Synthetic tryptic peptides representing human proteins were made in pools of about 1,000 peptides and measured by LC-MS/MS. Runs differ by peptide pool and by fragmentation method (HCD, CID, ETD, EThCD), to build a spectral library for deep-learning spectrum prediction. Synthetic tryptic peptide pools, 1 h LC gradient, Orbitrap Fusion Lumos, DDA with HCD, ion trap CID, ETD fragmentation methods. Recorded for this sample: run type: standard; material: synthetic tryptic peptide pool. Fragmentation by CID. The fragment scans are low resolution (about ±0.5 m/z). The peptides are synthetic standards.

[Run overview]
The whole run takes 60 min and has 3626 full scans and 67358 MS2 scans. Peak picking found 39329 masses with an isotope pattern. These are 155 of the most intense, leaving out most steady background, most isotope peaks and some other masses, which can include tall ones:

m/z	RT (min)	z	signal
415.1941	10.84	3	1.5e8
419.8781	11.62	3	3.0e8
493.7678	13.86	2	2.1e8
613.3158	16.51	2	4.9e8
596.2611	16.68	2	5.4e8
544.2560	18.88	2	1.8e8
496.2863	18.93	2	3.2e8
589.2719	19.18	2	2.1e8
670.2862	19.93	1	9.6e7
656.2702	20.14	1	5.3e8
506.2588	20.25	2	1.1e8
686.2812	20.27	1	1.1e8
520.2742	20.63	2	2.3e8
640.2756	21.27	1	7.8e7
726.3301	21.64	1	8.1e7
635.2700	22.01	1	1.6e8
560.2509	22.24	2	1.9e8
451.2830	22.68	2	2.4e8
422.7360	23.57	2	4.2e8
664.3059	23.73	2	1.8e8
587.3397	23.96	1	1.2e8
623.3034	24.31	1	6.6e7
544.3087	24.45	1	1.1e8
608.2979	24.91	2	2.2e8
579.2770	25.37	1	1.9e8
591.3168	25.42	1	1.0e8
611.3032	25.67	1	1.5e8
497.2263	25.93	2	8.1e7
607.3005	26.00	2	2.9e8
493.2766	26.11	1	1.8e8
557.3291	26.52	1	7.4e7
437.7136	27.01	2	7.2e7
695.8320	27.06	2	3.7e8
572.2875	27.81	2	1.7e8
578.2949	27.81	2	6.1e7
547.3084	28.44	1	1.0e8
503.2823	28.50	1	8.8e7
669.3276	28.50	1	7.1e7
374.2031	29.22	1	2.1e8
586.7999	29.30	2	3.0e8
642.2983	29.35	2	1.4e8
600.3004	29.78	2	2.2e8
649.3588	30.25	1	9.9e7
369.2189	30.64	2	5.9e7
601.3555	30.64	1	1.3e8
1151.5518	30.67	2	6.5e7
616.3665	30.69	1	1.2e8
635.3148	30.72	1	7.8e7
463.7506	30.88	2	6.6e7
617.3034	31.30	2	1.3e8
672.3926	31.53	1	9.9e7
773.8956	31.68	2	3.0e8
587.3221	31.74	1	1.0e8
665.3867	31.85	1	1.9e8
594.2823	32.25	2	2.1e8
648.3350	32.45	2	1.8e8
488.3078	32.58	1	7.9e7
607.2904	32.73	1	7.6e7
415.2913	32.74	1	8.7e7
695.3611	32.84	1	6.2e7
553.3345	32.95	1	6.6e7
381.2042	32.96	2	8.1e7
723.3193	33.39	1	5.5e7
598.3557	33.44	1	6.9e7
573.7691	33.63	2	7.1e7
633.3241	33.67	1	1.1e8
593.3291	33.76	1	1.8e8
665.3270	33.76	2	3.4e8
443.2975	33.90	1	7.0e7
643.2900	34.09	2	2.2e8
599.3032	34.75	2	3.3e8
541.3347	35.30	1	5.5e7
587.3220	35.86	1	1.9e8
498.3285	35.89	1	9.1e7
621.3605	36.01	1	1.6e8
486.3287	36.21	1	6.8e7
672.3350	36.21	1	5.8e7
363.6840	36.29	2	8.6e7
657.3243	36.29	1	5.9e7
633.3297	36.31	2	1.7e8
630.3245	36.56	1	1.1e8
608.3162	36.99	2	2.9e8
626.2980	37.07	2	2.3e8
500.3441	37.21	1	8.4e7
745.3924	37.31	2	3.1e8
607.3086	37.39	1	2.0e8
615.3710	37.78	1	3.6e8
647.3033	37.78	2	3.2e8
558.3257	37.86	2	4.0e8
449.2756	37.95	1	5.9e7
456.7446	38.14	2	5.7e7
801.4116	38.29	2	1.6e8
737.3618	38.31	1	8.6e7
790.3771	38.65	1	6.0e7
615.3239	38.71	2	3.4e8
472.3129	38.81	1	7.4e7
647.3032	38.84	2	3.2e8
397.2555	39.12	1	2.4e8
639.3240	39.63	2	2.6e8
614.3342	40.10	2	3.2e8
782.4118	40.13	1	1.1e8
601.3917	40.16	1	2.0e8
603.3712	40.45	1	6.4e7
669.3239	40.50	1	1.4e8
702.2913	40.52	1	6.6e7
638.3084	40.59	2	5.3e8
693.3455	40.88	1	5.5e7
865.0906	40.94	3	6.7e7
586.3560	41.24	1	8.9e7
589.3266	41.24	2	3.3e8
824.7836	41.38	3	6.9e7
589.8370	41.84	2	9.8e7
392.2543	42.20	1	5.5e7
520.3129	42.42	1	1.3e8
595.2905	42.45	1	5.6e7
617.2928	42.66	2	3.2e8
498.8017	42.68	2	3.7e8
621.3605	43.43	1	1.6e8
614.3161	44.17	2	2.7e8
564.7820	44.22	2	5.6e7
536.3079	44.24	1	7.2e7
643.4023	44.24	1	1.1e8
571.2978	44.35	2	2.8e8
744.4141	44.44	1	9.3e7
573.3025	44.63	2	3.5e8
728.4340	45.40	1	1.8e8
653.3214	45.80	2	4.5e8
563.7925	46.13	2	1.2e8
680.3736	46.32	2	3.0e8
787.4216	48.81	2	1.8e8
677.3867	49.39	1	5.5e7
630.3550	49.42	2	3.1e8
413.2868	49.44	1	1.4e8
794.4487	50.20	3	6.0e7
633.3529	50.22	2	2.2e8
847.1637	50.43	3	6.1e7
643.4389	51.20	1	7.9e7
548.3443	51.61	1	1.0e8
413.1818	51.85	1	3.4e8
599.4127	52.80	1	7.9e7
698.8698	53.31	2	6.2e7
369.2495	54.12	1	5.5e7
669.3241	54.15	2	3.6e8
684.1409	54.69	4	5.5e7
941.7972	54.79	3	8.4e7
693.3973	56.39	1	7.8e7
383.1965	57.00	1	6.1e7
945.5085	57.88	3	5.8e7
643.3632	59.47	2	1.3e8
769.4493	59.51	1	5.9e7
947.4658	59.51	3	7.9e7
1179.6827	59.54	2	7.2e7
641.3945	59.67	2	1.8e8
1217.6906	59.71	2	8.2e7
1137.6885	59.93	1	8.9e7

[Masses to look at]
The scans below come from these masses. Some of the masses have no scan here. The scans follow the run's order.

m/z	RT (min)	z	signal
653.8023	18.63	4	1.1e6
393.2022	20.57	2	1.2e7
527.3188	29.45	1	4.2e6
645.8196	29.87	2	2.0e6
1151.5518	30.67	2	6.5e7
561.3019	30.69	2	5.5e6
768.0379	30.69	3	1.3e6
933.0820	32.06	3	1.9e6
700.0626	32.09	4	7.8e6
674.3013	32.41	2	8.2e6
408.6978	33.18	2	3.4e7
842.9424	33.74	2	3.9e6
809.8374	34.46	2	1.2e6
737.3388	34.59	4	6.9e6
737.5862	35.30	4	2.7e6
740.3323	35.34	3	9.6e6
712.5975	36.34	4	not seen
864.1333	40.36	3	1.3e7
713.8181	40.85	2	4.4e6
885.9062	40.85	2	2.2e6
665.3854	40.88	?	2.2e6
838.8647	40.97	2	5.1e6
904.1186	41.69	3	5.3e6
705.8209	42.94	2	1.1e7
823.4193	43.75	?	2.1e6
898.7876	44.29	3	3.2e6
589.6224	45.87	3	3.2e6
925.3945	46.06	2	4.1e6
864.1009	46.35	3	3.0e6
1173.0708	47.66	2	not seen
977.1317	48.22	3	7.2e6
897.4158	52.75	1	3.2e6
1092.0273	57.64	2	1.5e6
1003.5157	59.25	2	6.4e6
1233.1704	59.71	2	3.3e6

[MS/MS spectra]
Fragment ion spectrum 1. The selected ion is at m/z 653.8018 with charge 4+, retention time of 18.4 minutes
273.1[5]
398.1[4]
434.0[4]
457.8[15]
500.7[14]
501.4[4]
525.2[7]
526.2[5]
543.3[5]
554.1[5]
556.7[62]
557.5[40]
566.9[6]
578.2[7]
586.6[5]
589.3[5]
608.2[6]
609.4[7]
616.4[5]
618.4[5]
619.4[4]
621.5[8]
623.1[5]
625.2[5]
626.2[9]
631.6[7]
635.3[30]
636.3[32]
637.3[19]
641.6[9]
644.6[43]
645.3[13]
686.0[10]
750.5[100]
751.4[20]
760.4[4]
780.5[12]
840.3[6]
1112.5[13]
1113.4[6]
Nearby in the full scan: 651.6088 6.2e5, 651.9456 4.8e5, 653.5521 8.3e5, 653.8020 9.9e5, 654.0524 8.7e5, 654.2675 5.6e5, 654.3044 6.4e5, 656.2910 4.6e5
Peak assignments: 457.8 is y12³⁺; 500.7 is y13³⁺ or b9²⁺; 635.3 is a6; 645.3 is b6-H2O; 686.0 is y12²⁺ or b12²⁺; 750.5 is y13²⁺ or b13²⁺
Match: TC[Carbamidomethyl]SQVSSYSLEQESNGEIEHVTK
Conf.: 0.90
Other possibilities: -

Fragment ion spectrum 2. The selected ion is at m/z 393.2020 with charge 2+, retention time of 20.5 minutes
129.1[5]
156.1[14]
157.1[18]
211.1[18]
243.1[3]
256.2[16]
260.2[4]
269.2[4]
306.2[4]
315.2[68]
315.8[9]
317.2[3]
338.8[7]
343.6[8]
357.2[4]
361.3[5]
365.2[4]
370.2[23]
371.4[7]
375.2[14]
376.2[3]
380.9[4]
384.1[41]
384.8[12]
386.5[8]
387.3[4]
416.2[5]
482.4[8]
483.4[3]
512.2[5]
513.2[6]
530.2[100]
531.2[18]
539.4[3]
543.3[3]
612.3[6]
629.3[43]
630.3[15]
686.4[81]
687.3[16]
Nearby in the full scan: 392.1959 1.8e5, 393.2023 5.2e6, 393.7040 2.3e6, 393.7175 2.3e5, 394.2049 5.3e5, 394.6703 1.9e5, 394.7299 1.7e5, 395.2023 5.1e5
Peak assignments: 129.1 is a2; 156.1 is y1; 157.1 is b2; 256.2 is b3; 269.2 is y2; 315.2 is y5²⁺; 343.6 is y6²⁺; 370.2 is y3; 371.4 is y3+i; 384.1 is precursor-H2O²⁺; 416.2 is b4; 512.2 is y4-H2O; 530.2 is y4; 531.2 is y4+i; 629.3 is y5; 686.4 is y6; 687.3 is y6+i
Match: VGVC[Carbamidomethyl]TLH
Conf.: 0.99
Other possibilities: -

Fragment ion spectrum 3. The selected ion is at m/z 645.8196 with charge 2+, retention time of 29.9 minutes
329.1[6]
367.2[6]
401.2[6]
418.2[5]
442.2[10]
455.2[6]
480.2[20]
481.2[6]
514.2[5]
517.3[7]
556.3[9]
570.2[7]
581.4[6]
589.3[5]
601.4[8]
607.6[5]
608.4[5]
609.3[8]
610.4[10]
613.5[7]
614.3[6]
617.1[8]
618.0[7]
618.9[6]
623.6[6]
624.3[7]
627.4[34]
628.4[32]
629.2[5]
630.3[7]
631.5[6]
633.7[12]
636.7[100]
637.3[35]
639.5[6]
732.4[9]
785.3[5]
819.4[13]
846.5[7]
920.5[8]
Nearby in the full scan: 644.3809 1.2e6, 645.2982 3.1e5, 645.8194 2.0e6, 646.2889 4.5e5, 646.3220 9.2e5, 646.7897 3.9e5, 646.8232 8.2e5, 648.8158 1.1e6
Peak assignments: 455.2 is b4-NH3; 517.3 is y9²⁺; 636.7 is precursor-H2O²⁺; 732.4 is y6; 785.3 is b7-NH3; 819.4 is y7; 920.5 is y8
Match: QELTSGWQDVK
Conf.: 0.99
Other possibilities: -

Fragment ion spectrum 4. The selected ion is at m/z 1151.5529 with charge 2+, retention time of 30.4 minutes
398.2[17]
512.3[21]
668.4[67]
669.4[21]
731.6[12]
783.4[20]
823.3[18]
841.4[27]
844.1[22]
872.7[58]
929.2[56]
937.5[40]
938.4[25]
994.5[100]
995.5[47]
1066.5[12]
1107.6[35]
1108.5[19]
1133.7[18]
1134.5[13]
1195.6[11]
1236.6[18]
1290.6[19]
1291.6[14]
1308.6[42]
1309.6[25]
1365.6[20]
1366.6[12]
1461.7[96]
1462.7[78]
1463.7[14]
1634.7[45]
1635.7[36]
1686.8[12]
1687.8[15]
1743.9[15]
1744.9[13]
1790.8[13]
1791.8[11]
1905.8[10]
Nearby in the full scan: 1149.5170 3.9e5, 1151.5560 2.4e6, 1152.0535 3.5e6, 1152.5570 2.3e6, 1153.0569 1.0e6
Peak assignments: 398.2 is y4; 512.3 is y6; 668.4 is y8; 669.4 is y8+i; 731.6 is y16²⁺; 783.4 is y9; 823.3 is b9-H2O; 841.4 is b9; 844.1 is y18²⁺; 872.7 is y19²⁺; 929.2 is y20²⁺; 937.5 is y11; 938.4 is b10; 994.5 is y12; 995.5 is y12+i; 1066.5 is b11; 1107.6 is y13; 1108.5 is y13+i; 1195.6 is b12; 1236.6 is y14; 1290.6 is b13-H2O; 1308.6 is b13; 1309.6 is b13+i; 1365.6 is b14; 1366.6 is b14+i; 1461.7 is y16; 1634.7 is b17; 1635.7 is b17+i; 1686.8 is y18; 1687.8 is y18+i; 1743.9 is y19; 1744.9 is y19+i; 1790.8 is b19; 1791.8 is b19+i
Match: GGESDLGPQPQELGPGDGVGGPPGK
Conf.: 0.99
Other possibilities: -

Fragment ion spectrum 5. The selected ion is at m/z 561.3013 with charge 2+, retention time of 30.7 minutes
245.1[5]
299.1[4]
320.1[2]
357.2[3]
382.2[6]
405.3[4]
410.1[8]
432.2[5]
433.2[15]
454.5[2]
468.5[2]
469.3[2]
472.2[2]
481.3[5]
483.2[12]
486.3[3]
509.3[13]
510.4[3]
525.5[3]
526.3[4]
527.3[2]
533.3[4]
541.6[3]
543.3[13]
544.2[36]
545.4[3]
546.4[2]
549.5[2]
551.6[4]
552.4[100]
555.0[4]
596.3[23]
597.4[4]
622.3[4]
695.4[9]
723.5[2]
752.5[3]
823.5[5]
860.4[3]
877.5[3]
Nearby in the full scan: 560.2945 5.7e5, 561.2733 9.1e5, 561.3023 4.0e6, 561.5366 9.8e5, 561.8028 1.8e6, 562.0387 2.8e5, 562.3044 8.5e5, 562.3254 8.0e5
Peak assignments: 245.1 is y2; 299.1 is b3; 382.2 is y3; 410.1 is b4-NH3; 483.2 is y4; 509.3 is b5-NH3; 510.4 is b5-NH3+i; 526.3 is b5; 552.4 is precursor-H2O²⁺; 596.3 is y5; 597.4 is y5+i; 622.3 is b6-NH3; 695.4 is y6; 723.5 is b7-NH3; 823.5 is y7; 860.4 is b8-NH3; 877.5 is b8
Match: QGLQVLTHPE
Conf.: 0.99
Other possibilities: -

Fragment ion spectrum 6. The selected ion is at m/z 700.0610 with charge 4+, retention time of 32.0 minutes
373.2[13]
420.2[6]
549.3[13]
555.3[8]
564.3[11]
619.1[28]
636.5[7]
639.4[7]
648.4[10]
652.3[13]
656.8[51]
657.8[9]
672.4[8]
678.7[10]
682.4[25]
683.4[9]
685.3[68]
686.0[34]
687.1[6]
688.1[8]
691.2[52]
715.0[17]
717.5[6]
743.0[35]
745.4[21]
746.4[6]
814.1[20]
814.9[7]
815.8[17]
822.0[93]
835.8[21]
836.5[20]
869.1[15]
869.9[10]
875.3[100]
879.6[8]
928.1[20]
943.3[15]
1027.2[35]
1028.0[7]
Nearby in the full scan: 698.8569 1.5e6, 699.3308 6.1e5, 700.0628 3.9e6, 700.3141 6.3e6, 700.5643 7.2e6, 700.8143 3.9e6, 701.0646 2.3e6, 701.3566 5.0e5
Peak assignments: 373.2 is y7²⁺; 420.2 is y4; 549.3 is y5; 564.3 is b10²⁺; 619.1 is y16³⁺; 648.4 is y6; 672.4 is y17³⁺; 685.3 is y12²⁺ or b17³⁺; 715.0 is b12²⁺; 717.5 is b18³⁺; 743.0 is y13²⁺; 745.4 is y7; 746.4 is y7+i; 822.0 is y21³⁺; 835.8 is y14²⁺; 875.3 is y22³⁺ or b23³⁺; 879.6 is y15²⁺; 928.1 is y16²⁺; 943.3 is b8; 1027.2 is b17²⁺
Match: SSC[Carbamidomethyl]PVHDC[Carbamidomethyl]PSWDPERLEPVETGSR
Conf.: 0.99
Other possibilities: -

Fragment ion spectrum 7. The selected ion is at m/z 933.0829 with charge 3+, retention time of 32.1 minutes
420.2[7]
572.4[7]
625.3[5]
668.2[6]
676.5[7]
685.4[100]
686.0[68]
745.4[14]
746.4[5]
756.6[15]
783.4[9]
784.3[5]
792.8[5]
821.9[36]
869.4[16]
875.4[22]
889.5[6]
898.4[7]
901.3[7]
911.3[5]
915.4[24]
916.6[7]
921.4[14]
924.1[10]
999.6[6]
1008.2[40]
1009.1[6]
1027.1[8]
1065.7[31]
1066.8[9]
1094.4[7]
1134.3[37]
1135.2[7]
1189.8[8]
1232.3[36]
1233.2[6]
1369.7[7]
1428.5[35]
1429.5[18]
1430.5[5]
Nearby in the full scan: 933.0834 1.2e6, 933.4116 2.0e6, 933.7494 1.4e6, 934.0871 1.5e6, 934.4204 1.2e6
Same neutral mass as scan 6, in a different charge state and at about the same time. The peaks in common include that scan's b17²⁺, y4, y7 and y21³⁺.
Peak assignments: 420.2 is y4; 572.4 is y10²⁺; 668.2 is b6; 676.5 is y12-H2O²⁺; 685.4 is y12²⁺; 745.4 is y7; 746.4 is y7+i; 756.6 is y19³⁺; 783.4 is b7; 784.3 is b7+i; 821.9 is y21³⁺; 875.4 is y22³⁺ or b23³⁺; 915.4 is a8; 1008.2 is y17²⁺; 1027.1 is b17²⁺; 1065.7 is y18²⁺; 1134.3 is y19²⁺; 1189.8 is b20²⁺; 1232.3 is y21²⁺; 1369.7 is y12; 1428.5 is b12; 1429.5 is b12+i
Match: SSC[Carbamidomethyl]PVHDC[Carbamidomethyl]PSWDPERLEPVETGSR
Conf.: 0.90
Other possibilities: -

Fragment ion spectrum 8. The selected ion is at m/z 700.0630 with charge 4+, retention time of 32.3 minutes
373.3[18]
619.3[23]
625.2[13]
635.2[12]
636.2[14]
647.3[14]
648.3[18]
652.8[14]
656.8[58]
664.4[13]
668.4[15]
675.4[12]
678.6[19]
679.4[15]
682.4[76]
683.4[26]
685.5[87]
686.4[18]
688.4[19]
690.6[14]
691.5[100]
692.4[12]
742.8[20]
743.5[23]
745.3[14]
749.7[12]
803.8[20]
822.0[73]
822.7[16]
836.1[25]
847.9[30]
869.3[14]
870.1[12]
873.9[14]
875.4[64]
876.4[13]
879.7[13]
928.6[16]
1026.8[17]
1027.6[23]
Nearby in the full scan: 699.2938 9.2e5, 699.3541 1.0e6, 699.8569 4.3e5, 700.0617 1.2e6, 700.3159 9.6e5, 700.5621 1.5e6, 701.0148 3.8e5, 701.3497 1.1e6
The same neutral mass as scan 7, at another charge and at about the same time. The peaks in common include that scan's b6, b17²⁺, y7, y12²⁺ and y21³⁺.
Peak assignments: 373.3 is y7²⁺; 619.3 is y16³⁺; 648.3 is y6; 668.4 is b6; 685.5 is y12²⁺; 742.8 is y13²⁺; 745.3 is y7; 822.0 is y21³⁺; 836.1 is y14²⁺; 875.4 is y22³⁺ or b23³⁺; 879.7 is y15²⁺; 1026.8 is b17²⁺
Match: SSC[Carbamidomethyl]PVHDC[Carbamidomethyl]PSWDPERLEPVETGSR
Conf.: 0.90
Other possibilities: -

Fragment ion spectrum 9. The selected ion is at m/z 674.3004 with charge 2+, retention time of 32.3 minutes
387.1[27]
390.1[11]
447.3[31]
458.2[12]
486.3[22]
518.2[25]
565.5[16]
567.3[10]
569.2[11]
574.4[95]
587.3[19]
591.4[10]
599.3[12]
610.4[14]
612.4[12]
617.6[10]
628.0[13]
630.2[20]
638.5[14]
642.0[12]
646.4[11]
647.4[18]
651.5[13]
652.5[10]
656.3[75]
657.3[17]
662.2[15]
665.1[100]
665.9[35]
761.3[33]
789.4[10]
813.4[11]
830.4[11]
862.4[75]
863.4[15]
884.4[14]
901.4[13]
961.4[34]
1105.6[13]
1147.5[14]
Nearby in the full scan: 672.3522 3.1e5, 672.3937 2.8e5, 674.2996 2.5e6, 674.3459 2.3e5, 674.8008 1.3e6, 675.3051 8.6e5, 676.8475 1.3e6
Peak assignments: 387.1 is b3; 390.1 is y3; 447.3 is y4; 458.2 is a4; 486.3 is b4; 518.2 is y5; 569.2 is b5-H2O; 574.4 is y10²⁺; 587.3 is b5; 647.4 is y6; 665.1 is precursor-H2O²⁺; 761.3 is y7; 813.4 is b7-NH3; 830.4 is b7; 862.4 is y8; 863.4 is y8+i; 884.4 is b8-NH3; 901.4 is b8; 961.4 is y9; 1105.6 is b10; 1147.5 is y10
Match: AEWVTNEAGFSH
Conf.: 0.99
Other possibilities: -

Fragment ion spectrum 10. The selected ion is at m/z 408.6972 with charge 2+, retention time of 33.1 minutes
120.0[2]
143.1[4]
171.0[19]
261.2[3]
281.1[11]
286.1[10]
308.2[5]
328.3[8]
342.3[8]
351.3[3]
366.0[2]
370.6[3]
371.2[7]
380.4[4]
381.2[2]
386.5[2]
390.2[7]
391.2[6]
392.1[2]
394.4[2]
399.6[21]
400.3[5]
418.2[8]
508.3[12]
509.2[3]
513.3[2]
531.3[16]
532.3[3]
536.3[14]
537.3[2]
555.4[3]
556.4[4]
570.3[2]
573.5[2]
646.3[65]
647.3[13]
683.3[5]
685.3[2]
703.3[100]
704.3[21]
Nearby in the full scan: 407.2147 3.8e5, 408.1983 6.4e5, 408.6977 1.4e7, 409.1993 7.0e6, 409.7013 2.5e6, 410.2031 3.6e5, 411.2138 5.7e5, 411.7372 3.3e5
Peak assignments: 120.0 is Imm-F; 143.1 is a2; 171.0 is b2; 281.1 is y2; 286.1 is b3; 342.3 is b6²⁺; 371.2 is a4; 399.6 is precursor-H2O²⁺; 418.2 is y3; 508.3 is a5; 513.3 is y4-H2O; 531.3 is y4; 532.3 is y4+i; 536.3 is b5; 537.3 is b5+i; 646.3 is y5; 647.3 is y5+i; 683.3 is b6; 685.3 is y6-H2O; 703.3 is y6; 704.3 is y6+i
Match: LGDIHFD
Conf.: 0.99
Other possibilities: -

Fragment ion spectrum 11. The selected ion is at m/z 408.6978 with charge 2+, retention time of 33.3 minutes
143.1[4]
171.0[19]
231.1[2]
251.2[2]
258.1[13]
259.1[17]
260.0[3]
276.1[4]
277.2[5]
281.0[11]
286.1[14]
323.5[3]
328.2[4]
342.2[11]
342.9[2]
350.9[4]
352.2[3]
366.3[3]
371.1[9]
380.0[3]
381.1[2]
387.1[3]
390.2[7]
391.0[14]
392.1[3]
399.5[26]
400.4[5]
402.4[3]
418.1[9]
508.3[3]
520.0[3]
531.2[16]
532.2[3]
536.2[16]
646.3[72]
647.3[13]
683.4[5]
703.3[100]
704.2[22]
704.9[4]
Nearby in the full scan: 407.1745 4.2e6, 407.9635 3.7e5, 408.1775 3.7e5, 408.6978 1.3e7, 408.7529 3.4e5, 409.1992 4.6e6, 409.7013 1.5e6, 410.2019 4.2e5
Same precursor as scan 10 and at about the same time. The peaks in common include scan 10's b5, b6, b6²⁺, y2, y3, y4, y5 and y6.
Peak assignments: 143.1 is a2; 171.0 is b2; 258.1 is a3; 281.0 is y2; 286.1 is b3; 342.2 is b6²⁺; 352.2 is y6²⁺; 371.1 is a4; 399.5 is precursor-H2O²⁺; 418.1 is y3; 508.3 is a5; 531.2 is y4; 532.2 is y4+i; 536.2 is b5; 646.3 is y5; 647.3 is y5+i; 683.4 is b6; 703.3 is y6; 704.2 is y6+i
Match: LGDIHFD
Conf.: 0.99
Other possibilities: -

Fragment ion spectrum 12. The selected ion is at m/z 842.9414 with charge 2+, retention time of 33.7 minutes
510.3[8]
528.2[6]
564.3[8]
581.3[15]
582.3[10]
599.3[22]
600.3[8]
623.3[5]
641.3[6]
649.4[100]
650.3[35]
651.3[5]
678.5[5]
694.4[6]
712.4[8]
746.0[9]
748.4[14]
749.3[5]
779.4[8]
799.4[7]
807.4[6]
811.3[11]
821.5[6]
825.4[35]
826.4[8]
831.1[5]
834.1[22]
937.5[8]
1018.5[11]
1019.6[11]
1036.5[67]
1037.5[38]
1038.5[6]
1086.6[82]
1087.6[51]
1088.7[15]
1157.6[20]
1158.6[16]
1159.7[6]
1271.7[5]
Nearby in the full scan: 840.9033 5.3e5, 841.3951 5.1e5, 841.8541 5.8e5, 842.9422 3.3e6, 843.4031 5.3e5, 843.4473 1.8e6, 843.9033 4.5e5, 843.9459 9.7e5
Peak assignments: 510.3 is b6-H2O; 528.2 is b6; 581.3 is b7-H2O; 599.3 is b7; 600.3 is b7+i; 649.4 is y7; 650.3 is y7+i; 678.5 is b8-H2O; 748.4 is y8; 749.3 is y8+i; 834.1 is precursor-H2O²⁺; 937.5 is b10; 1018.5 is b11-H2O; 1036.5 is b11; 1037.5 is b11+i; 1086.6 is y11; 1087.6 is y11+i; 1157.6 is y12; 1158.6 is y12+i
Match: ASQGALAPQLVPGNPAGH
Conf.: 0.90
Other possibilities: -

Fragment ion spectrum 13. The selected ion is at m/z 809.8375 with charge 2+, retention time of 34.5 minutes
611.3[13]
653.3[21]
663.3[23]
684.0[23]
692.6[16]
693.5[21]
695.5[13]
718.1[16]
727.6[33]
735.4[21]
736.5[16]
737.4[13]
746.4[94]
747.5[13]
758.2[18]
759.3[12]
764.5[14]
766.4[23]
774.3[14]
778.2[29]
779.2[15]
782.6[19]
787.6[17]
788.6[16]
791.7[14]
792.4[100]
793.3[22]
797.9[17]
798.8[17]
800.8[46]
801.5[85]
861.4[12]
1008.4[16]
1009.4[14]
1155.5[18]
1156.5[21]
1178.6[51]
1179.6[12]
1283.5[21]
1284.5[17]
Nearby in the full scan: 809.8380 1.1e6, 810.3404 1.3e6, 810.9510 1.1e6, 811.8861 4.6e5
Peak assignments: 611.3 is y5; 758.2 is y6; 766.4 is y13²⁺; 800.8 is precursor-H2O²⁺; 861.4 is b8; 1008.4 is b9; 1155.5 is b10; 1283.5 is b11; 1284.5 is b11+i
Match: SEGAHSYEFFQTSE
Conf.: 0.99
Other possibilities: -

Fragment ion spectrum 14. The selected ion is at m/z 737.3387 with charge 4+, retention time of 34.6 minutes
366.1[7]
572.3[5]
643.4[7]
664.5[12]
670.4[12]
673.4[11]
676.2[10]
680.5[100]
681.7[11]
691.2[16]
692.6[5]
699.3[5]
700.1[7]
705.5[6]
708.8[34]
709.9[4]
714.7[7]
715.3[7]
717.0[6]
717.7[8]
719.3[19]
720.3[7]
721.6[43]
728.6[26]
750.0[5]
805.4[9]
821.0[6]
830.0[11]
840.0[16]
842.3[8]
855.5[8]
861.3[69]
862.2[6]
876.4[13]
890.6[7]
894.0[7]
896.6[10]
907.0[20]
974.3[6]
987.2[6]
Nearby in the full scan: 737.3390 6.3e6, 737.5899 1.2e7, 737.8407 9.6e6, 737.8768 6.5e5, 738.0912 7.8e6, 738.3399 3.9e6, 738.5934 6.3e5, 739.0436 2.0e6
Peak assignments: 366.1 is b3; 643.4 is y12²⁺; 691.2 is b17³⁺; 699.3 is b6; 805.4 is y7; 821.0 is y15-H2O²⁺; 830.0 is y15²⁺; 842.3 is y21³⁺; 861.3 is y22³⁺; 876.4 is y8; 894.0 is y16²⁺; 896.6 is b23³⁺; 907.0 is y23³⁺; 974.3 is b8; 987.2 is y17²⁺
Match: DIHGFEFQWKEDETNGHAAPM[Oxidation]TEIK
Conf.: 0.99
Other possibilities: -

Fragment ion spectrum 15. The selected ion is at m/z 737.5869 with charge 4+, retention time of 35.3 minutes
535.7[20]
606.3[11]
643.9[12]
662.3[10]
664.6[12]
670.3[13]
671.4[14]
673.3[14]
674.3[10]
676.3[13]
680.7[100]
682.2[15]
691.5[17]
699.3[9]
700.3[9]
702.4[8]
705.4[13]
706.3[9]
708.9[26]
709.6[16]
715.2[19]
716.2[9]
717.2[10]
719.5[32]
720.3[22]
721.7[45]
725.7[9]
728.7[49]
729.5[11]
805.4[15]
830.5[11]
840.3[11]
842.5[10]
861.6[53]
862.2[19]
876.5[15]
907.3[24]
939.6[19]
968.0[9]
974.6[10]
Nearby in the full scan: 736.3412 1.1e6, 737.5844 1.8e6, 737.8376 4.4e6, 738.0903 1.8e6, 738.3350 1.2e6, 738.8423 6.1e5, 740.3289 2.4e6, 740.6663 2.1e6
Against scan 14, the neutral mass is about 0.99 Da heavier. Shared peaks include that scan's b6, y7, y8 and y22³⁺.
Peak assignments: 643.9 is y12²⁺; 699.3 is b6; 805.4 is y7; 830.5 is y15²⁺; 861.6 is y22³⁺; 876.5 is y8; 939.6 is b15²⁺; 968.0 is b16²⁺
Match: DIHGFEFQWKEDETN[Deamidated]GHAAPM[Oxidation]TEIK
Conf.: 0.90
Other possibilities: -

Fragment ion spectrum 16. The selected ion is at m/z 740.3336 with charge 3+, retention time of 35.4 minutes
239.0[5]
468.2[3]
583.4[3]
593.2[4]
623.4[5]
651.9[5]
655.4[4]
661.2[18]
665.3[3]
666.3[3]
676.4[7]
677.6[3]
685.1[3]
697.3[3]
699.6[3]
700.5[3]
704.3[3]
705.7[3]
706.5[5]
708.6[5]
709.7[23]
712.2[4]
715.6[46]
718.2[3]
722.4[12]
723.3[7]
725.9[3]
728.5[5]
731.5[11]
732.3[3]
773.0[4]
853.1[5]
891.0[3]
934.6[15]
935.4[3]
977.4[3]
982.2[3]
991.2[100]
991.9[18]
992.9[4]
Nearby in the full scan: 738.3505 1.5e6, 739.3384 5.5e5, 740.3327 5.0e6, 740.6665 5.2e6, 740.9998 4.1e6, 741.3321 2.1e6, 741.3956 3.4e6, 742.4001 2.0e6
Peak assignments: 661.2 is b16³⁺; 708.6 is b12²⁺; 709.7 is b17-NH3³⁺ or b17-H2O³⁺; 715.6 is b17³⁺; 773.0 is b13²⁺; 853.1 is b14²⁺; 934.6 is b15²⁺; 991.2 is y16²⁺ or b16²⁺
Match: THVRTQNSENTFEC[Carbamidomethyl]YLYG
Conf.: 0.85
Other possibilities: something else, 0.15

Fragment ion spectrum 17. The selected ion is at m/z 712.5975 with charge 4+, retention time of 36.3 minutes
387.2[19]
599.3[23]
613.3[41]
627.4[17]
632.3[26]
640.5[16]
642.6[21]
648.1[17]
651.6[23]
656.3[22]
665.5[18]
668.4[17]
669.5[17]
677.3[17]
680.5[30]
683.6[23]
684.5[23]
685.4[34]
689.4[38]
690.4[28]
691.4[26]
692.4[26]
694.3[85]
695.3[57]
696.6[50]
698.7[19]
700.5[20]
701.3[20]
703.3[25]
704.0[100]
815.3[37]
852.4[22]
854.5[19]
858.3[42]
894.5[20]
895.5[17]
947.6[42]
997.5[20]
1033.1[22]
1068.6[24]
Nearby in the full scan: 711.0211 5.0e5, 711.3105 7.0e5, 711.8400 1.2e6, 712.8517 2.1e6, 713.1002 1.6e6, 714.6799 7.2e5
Peak assignments: 387.2 is b3-H2O; 613.3 is y5; 665.5 is b17³⁺; 689.4 is b18³⁺; 700.5 is y19³⁺; 815.3 is y22³⁺; 854.5 is y8; 858.3 is y23³⁺; 997.5 is b17²⁺; 1033.1 is b18²⁺; 1068.6 is b19²⁺
Match: M[Oxidation]QESQETHISNHLDEVVAAVSITHR
Conf.: 0.90
Other possibilities: -

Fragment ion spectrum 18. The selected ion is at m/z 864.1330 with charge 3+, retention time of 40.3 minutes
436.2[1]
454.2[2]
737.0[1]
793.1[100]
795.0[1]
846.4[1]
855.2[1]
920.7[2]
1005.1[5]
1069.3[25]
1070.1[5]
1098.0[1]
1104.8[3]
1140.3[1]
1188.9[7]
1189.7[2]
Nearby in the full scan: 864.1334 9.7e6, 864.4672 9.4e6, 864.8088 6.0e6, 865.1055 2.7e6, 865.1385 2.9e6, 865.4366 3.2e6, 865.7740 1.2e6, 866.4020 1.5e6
Peak assignments: 793.1 is y7
Match: NEILSQSAVQVLVGAAESFGEKKGK with an M+1 precursor
Conf.: 0.50
Other possibilities: N[Deamidated]EILSQSAVQVLVGAAESFGEKKGK, 0.05; something else, 0.45

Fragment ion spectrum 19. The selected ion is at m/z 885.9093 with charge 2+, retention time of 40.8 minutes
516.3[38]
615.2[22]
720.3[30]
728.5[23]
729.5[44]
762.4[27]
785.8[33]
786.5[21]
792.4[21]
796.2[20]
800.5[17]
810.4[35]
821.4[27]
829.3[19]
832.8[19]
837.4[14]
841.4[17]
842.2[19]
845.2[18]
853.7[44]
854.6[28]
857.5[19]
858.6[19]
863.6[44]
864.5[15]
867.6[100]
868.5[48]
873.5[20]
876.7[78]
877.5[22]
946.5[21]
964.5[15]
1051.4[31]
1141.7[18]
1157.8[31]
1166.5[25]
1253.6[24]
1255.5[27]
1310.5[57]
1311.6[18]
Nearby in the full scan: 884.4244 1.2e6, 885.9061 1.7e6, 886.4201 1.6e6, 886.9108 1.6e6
Peak assignments: 516.3 is y4; 615.2 is y5; 720.3 is b7; 729.5 is y13²⁺; 762.4 is y6; 785.8 is y14²⁺; 829.3 is y15²⁺; 876.7 is precursor-H2O²⁺; 964.5 is y8; 1051.4 is y9; 1166.5 is y10; 1253.6 is y11; 1255.5 is b12; 1310.5 is y12; 1311.6 is y12+i
Match: ISLFGSDSTTM[Oxidation]VSC[Carbamidomethyl]LH
Conf.: 0.99
Other possibilities: -

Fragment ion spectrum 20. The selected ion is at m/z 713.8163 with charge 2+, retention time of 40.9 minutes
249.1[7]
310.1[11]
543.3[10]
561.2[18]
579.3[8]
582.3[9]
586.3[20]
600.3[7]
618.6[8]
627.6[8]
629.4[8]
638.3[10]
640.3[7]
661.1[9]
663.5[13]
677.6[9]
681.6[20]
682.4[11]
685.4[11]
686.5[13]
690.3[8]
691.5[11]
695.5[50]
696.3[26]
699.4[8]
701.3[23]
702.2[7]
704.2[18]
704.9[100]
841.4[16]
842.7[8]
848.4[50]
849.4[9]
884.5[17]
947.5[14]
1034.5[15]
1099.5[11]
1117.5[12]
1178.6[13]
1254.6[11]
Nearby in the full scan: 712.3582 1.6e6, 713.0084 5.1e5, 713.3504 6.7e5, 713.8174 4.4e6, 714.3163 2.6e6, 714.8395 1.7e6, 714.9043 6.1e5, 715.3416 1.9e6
Peak assignments: 249.1 is b2; 310.1 is y3; 561.2 is b6-H2O; 579.3 is b6; 586.3 is y5; 627.6 is b11²⁺; 640.3 is y12²⁺; 701.3 is y6; 702.2 is y6+i; 704.9 is precursor-H2O²⁺; 841.4 is b8; 848.4 is y7; 849.4 is y7+i; 947.5 is y8; 1034.5 is y9; 1099.5 is b10-H2O; 1117.5 is b10; 1178.6 is y11; 1254.6 is b11
Match: M[Oxidation]TGSSVFDYIHPG
Conf.: 0.99
Other possibilities: -

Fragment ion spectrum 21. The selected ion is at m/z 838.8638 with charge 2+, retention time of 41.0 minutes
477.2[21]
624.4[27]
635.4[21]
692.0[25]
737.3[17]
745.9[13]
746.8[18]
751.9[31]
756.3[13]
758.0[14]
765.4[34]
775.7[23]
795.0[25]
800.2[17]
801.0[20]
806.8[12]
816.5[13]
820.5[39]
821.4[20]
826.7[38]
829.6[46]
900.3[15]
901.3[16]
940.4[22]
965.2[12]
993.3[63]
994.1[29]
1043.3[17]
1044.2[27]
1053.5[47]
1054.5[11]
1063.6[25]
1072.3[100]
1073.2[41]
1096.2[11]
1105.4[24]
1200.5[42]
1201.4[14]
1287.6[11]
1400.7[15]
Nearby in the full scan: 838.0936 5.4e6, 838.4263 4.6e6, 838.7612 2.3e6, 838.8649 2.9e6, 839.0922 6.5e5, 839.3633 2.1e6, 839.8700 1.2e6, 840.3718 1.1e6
Peak assignments: 477.2 is y4; 624.4 is y5; 737.3 is y6; 765.4 is b13²⁺; 829.6 is precursor-H2O²⁺; 940.4 is b8; 1053.5 is b9; 1054.5 is b9+i; 1200.5 is b10; 1201.4 is b10+i; 1287.6 is b11; 1400.7 is b12
Match: NAEHNDC[Carbamidomethyl]VIFSLEE
Conf.: 0.99
Other possibilities: -

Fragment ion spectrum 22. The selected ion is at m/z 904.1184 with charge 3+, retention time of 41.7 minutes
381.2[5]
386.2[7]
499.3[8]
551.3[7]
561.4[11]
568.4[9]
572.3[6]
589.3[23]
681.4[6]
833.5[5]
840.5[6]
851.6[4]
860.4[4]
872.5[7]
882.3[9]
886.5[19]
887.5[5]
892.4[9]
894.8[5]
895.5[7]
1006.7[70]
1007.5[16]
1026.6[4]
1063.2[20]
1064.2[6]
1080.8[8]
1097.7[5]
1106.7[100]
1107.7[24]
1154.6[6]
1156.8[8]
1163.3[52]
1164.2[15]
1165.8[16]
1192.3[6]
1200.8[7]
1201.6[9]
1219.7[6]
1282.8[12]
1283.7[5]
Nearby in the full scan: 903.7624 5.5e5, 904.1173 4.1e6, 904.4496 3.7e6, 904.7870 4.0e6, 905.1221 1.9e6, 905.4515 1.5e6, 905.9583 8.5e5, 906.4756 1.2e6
Peak assignments: 381.2 is y3; 386.2 is b4; 499.3 is b5; 551.3 is y5; 568.4 is b6-H2O; 681.4 is b7-H2O; 851.6 is y23³⁺; 892.4 is y16-H2O²⁺ or b9-NH3; 1006.7 is y18²⁺; 1026.6 is y9; 1063.2 is y19²⁺; 1080.8 is b20²⁺; 1097.7 is y20-H2O²⁺; 1106.7 is y20²⁺; 1156.8 is b22-H2O²⁺; 1163.3 is y21²⁺; 1165.8 is b22²⁺; 1192.3 is b23-H2O²⁺; 1219.7 is y22²⁺; 1282.8 is b24²⁺
Match: SANLISIPIYHATESSEM[Oxidation]AQGLAYK
Conf.: 0.90
Other possibilities: -

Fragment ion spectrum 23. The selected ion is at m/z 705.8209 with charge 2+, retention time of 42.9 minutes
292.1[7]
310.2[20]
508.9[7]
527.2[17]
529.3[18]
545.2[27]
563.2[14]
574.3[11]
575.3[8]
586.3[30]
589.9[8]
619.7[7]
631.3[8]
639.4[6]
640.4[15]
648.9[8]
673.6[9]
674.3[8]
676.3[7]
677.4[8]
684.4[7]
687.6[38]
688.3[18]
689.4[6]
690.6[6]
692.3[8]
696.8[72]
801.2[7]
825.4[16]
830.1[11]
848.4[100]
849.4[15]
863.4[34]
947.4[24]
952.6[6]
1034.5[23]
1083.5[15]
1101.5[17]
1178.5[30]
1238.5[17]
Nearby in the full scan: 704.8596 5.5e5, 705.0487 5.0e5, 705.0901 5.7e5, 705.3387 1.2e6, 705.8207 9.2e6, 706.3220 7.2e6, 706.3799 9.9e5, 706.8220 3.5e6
Compared with scan 20, this peptide measures about 15.99 Da lighter. Recurring here: scan 20's y3, y5, y7, y8, y9, y11 and y12²⁺. Moved by the same mass, divided by the ion's charge: scan 20's b6 to 563.2, b8 to 825.4, b10 to 1101.5, b11 to 1238.5, b11²⁺ to 619.7.
Peak assignments: 292.1 is y3-H2O; 310.2 is y3; 508.9 is y9-H2O²⁺; 545.2 is b6-H2O; 563.2 is b6; 586.3 is y5; 589.9 is y11²⁺; 619.7 is b11²⁺; 631.3 is y12-H2O²⁺; 640.4 is y12²⁺; 692.3 is b7-H2O; 696.8 is precursor-H2O²⁺; 825.4 is b8; 848.4 is y7; 849.4 is y7+i; 947.4 is y8; 1034.5 is y9; 1083.5 is b10-H2O; 1101.5 is b10; 1178.5 is y11; 1238.5 is b11
Match: MTGSSVFDYIHPG
Conf.: 0.99
Other possibilities: -

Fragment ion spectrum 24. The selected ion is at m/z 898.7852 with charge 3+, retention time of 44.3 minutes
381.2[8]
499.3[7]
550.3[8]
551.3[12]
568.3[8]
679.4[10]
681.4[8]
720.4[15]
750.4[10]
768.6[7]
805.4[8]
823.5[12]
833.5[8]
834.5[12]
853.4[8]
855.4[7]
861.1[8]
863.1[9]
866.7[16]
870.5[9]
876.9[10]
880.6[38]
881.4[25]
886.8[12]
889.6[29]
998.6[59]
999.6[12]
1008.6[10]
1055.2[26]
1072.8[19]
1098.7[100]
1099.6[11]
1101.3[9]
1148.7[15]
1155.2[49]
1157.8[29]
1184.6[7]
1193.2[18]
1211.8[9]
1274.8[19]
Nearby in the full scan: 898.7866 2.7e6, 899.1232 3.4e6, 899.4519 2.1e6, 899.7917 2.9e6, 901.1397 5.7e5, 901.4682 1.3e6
Relative to scan 22, this peptide measures about 16.00 Da lighter. Shared peaks include that scan's b5, y3 and y5. Moved by the same mass, divided by the ion's charge: scan 22's b22²⁺ to 1157.8, b24²⁺ to 1274.8, y18²⁺ to 998.6, y19²⁺ to 1055.2, y20²⁺ to 1098.7.
Peak assignments: 381.2 is y3; 499.3 is b5; 551.3 is y5; 568.3 is b6-H2O; 679.4 is y6; 681.4 is b7-H2O; 750.4 is y7; 768.6 is a8; 881.4 is y8; 998.6 is y18²⁺; 1008.6 is b19²⁺; 1055.2 is y19²⁺; 1072.8 is b20²⁺ or b10; 1098.7 is y20²⁺; 1101.3 is b21²⁺; 1148.7 is b22-H2O²⁺; 1155.2 is y21²⁺; 1157.8 is b22²⁺; 1184.6 is y11; 1193.2 is b23²⁺; 1211.8 is y22²⁺; 1274.8 is b24²⁺
Match: SANLISIPIYHATESSEMAQGLAYK
Conf.: 0.99
Other possibilities: -

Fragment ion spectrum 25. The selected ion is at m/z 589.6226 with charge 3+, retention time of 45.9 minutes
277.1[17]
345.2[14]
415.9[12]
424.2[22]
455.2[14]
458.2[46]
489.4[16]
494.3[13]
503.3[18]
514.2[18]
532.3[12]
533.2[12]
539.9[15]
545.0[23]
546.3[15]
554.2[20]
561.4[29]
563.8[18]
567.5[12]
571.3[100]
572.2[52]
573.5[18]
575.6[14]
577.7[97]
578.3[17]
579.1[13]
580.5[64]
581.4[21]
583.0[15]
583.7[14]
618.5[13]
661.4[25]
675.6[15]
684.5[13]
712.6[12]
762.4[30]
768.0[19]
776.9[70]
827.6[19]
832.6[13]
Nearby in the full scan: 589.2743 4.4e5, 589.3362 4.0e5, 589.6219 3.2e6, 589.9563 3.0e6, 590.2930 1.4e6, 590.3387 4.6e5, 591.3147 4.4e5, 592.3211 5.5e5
Peak assignments: 455.2 is y7²⁺; 503.3 is b8²⁺; 514.2 is y4; 545.0 is b9-H2O²⁺; 618.5 is b10-H2O²⁺; 661.4 is y5; 684.5 is b11²⁺; 762.4 is y6; 776.9 is y12²⁺; 827.6 is y13²⁺
Match: LTTEHLYFTFNPHF
Conf.: 0.99
Other possibilities: -

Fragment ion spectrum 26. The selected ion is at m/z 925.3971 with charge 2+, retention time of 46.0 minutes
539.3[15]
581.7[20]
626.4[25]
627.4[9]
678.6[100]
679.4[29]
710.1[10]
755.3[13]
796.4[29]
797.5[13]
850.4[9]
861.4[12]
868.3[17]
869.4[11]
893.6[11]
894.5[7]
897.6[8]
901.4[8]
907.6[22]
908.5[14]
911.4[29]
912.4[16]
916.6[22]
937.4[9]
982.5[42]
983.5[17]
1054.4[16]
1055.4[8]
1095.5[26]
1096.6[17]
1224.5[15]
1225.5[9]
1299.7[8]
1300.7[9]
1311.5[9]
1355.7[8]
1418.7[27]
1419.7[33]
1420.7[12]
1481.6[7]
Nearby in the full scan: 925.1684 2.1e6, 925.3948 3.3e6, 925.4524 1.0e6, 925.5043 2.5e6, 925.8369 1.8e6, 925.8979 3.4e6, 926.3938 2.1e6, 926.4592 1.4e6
Peak assignments: 539.3 is y5; 626.4 is y6; 627.4 is y6+i; 755.3 is b6; 796.4 is y8; 797.5 is y8+i; 868.3 is b7; 869.4 is b7+i; 911.4 is y9; 912.4 is y9+i; 916.6 is precursor-H2O²⁺; 982.5 is y10; 983.5 is y10+i; 1054.4 is b9; 1055.4 is b9+i; 1095.5 is y11; 1096.6 is y11+i; 1224.5 is b11; 1225.5 is b11+i; 1299.7 is y13; 1311.5 is b12; 1481.6 is b14
Match: C[Carbamidomethyl]DDC[Carbamidomethyl]GFLADGLSGLNVH
Conf.: 0.99
Other possibilities: -

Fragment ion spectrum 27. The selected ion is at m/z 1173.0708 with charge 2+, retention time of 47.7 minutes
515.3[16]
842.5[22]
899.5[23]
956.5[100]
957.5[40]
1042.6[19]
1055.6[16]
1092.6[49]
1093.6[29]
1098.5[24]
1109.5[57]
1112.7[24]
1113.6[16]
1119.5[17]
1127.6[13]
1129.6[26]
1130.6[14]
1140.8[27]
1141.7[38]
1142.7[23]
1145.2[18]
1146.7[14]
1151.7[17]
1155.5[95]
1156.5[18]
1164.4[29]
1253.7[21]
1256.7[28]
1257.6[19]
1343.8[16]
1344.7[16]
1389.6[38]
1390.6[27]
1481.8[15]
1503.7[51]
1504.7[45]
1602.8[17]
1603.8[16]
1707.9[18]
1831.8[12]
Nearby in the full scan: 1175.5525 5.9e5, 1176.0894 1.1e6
Peak assignments: 515.3 is y5; 842.5 is y8; 899.5 is y9; 956.5 is y10; 957.5 is y10+i; 1055.6 is y11; 1112.7 is y12; 1113.6 is y12+i; 1151.7 is y13-H2O; 1256.7 is y14; 1257.6 is y14+i; 1343.8 is y15; 1344.7 is y15+i; 1389.6 is b13; 1390.6 is b13+i; 1503.7 is b15; 1504.7 is b15+i
Match: YLEYVSC[Carbamidomethyl]SSSGGVGGDVLSLAPK
Conf.: 0.90
Other possibilities: -

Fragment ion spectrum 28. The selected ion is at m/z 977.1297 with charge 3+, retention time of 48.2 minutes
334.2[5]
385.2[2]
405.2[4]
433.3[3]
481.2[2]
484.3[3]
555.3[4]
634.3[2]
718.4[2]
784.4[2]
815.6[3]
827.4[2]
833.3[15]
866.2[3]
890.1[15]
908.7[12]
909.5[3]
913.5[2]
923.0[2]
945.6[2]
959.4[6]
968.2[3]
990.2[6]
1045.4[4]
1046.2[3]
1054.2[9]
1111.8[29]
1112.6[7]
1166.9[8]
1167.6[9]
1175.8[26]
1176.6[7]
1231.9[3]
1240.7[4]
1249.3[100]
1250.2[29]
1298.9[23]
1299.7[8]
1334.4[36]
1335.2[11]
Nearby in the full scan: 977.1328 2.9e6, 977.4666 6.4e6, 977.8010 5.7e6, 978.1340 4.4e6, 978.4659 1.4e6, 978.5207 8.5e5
Peak assignments: 334.2 is b3; 405.2 is a4; 433.3 is b4; 634.3 is y6; 784.4 is y20³⁺; 815.6 is y14²⁺; 833.3 is y21³⁺; 866.2 is y22³⁺; 890.1 is y23³⁺; 908.7 is y16²⁺; 990.2 is y17²⁺; 1054.2 is y18²⁺; 1111.8 is y19²⁺; 1175.8 is y20²⁺; 1249.3 is y21²⁺; 1298.9 is y22²⁺; 1334.4 is y23²⁺
Match: YVAVFQDQYGEFLELQHEVGC[Carbamidomethyl]AQAK
Conf.: 0.99
Other possibilities: -

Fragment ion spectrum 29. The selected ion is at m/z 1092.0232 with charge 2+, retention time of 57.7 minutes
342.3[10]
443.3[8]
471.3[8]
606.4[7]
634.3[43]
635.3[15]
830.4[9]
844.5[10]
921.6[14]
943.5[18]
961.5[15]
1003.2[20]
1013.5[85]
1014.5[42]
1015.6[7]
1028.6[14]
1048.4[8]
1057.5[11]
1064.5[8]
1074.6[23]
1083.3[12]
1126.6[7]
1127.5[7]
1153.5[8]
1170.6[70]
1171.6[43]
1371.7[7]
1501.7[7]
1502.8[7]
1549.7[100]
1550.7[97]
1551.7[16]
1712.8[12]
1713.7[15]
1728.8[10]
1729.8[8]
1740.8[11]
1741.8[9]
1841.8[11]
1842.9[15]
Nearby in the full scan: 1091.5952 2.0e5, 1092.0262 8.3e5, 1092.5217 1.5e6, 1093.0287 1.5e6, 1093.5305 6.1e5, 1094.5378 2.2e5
Peak assignments: 342.3 is b3; 443.3 is a4; 471.3 is b4; 606.4 is a5; 634.3 is b5; 635.3 is b5+i; 943.5 is b8; 1013.5 is y8; 1014.5 is y8+i; 1057.5 is b9; 1083.3 is precursor-H2O²⁺; 1126.6 is y9; 1153.5 is b10-NH3; 1170.6 is b10; 1171.6 is b10+i; 1501.7 is b13; 1502.8 is b13+i; 1549.7 is y13; 1550.7 is y13+i; 1712.8 is y14; 1713.7 is y14+i; 1728.8 is b15; 1729.8 is b15+i; 1841.8 is y15; 1842.9 is y15+i
Match: VELEYPPDNLPSFNILYC[Carbamidomethyl]
Conf.: 0.98
Other possibilities: -

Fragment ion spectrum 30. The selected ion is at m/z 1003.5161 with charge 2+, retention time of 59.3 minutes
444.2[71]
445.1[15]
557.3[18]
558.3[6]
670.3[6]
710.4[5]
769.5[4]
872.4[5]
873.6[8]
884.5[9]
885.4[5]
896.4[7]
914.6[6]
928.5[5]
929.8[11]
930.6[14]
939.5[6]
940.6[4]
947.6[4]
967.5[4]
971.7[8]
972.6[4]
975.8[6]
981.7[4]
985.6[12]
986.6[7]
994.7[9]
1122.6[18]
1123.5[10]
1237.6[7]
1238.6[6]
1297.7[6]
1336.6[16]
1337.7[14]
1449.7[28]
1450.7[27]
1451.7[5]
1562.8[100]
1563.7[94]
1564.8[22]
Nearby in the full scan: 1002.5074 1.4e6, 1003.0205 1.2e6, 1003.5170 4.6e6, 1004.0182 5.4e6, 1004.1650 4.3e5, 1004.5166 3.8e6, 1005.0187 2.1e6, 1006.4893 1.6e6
Peak assignments: 444.2 is y4; 445.1 is y4+i; 557.3 is y5; 558.3 is y5+i; 670.3 is y6; 710.4 is b7; 769.5 is y7; 884.5 is y8; 885.4 is y8+i; 896.4 is b8; 929.8 is b17²⁺; 994.7 is precursor-H2O²⁺; 1122.6 is b10; 1123.5 is b10+i; 1237.6 is b11; 1238.6 is b11+i; 1336.6 is b12; 1337.7 is b12+i; 1449.7 is b13; 1450.7 is b13+i; 1562.8 is b14; 1563.7 is b14+i
Match: IAGDHSEWLIDVLLPQAE
Conf.: 0.90
Other possibilities: -

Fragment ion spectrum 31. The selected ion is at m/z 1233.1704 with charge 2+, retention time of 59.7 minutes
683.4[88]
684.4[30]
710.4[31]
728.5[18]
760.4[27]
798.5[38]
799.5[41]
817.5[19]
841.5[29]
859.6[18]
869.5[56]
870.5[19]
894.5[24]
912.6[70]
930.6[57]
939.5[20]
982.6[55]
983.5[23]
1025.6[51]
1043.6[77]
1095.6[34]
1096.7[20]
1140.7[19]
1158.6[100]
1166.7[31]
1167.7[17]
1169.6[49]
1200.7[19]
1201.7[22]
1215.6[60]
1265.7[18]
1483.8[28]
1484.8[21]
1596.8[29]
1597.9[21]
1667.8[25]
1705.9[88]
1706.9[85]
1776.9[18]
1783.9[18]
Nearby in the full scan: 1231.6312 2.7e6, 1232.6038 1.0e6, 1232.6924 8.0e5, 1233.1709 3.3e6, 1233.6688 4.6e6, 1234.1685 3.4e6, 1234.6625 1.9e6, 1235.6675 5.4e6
Peak assignments: 683.4 is y7; 684.4 is y7+i; 760.4 is b7; 798.5 is y8; 869.5 is y9; 870.5 is y9+i; 982.6 is y10; 983.5 is y10+i; 1095.6 is y11; 1096.7 is y11+i; 1166.7 is y12; 1167.7 is y12+i; 1200.7 is b11; 1265.7 is y13; 1483.8 is b14; 1484.8 is b14+i; 1596.8 is b15; 1597.9 is b15+i; 1667.8 is b16; 1705.9 is y17; 1706.9 is y17+i; 1776.9 is y18
Match: ADFLELAPDEVVALLADPALGVAR
Conf.: 0.90
Other possibilities: -

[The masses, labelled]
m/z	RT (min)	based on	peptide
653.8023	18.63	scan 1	TC[Carbamidomethyl]SQVSSYSLEQESNGEIEHVTK
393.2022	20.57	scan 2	VGVC[Carbamidomethyl]TLH
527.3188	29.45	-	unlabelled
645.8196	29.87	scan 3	QELTSGWQDVK
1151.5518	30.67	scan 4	GGESDLGPQPQELGPGDGVGGPPGK
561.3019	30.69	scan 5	QGLQVLTHPE
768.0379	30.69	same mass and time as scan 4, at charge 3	GGESDLGPQPQELGPGDGVGGPPGK
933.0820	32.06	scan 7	SSC[Carbamidomethyl]PVHDC[Carbamidomethyl]PSWDPERLEPVETGSR
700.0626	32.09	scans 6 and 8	SSC[Carbamidomethyl]PVHDC[Carbamidomethyl]PSWDPERLEPVETGSR
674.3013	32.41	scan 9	AEWVTNEAGFSH
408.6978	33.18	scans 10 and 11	LGDIHFD
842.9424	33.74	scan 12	ASQGALAPQLVPGNPAGH
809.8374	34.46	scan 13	SEGAHSYEFFQTSE
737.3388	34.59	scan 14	DIHGFEFQWKEDETNGHAAPM[Oxidation]TEIK
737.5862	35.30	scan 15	DIHGFEFQWKEDETN[Deamidated]GHAAPM[Oxidation]TEIK
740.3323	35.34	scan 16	THVRTQNSENTFEC[Carbamidomethyl]YLYG
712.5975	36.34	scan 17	M[Oxidation]QESQETHISNHLDEVVAAVSITHR
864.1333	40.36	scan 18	NEILSQSAVQVLVGAAESFGEKKGK with an M+1 precursor (uncertain)
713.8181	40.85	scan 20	M[Oxidation]TGSSVFDYIHPG
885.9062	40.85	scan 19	ISLFGSDSTTM[Oxidation]VSC[Carbamidomethyl]LH
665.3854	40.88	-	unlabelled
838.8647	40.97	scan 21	NAEHNDC[Carbamidomethyl]VIFSLEE
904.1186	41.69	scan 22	SANLISIPIYHATESSEM[Oxidation]AQGLAYK
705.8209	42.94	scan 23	MTGSSVFDYIHPG
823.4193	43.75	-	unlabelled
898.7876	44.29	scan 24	SANLISIPIYHATESSEMAQGLAYK
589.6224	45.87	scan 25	LTTEHLYFTFNPHF
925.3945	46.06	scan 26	C[Carbamidomethyl]DDC[Carbamidomethyl]GFLADGLSGLNVH
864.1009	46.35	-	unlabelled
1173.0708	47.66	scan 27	YLEYVSC[Carbamidomethyl]SSSGGVGGDVLSLAPK
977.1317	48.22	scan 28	YVAVFQDQYGEFLELQHEVGC[Carbamidomethyl]AQAK
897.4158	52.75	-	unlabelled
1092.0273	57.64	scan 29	VELEYPPDNLPSFNILYC[Carbamidomethyl]
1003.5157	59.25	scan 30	IAGDHSEWLIDVLLPQAE
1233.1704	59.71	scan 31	ADFLELAPDEVVALLADPALGVAR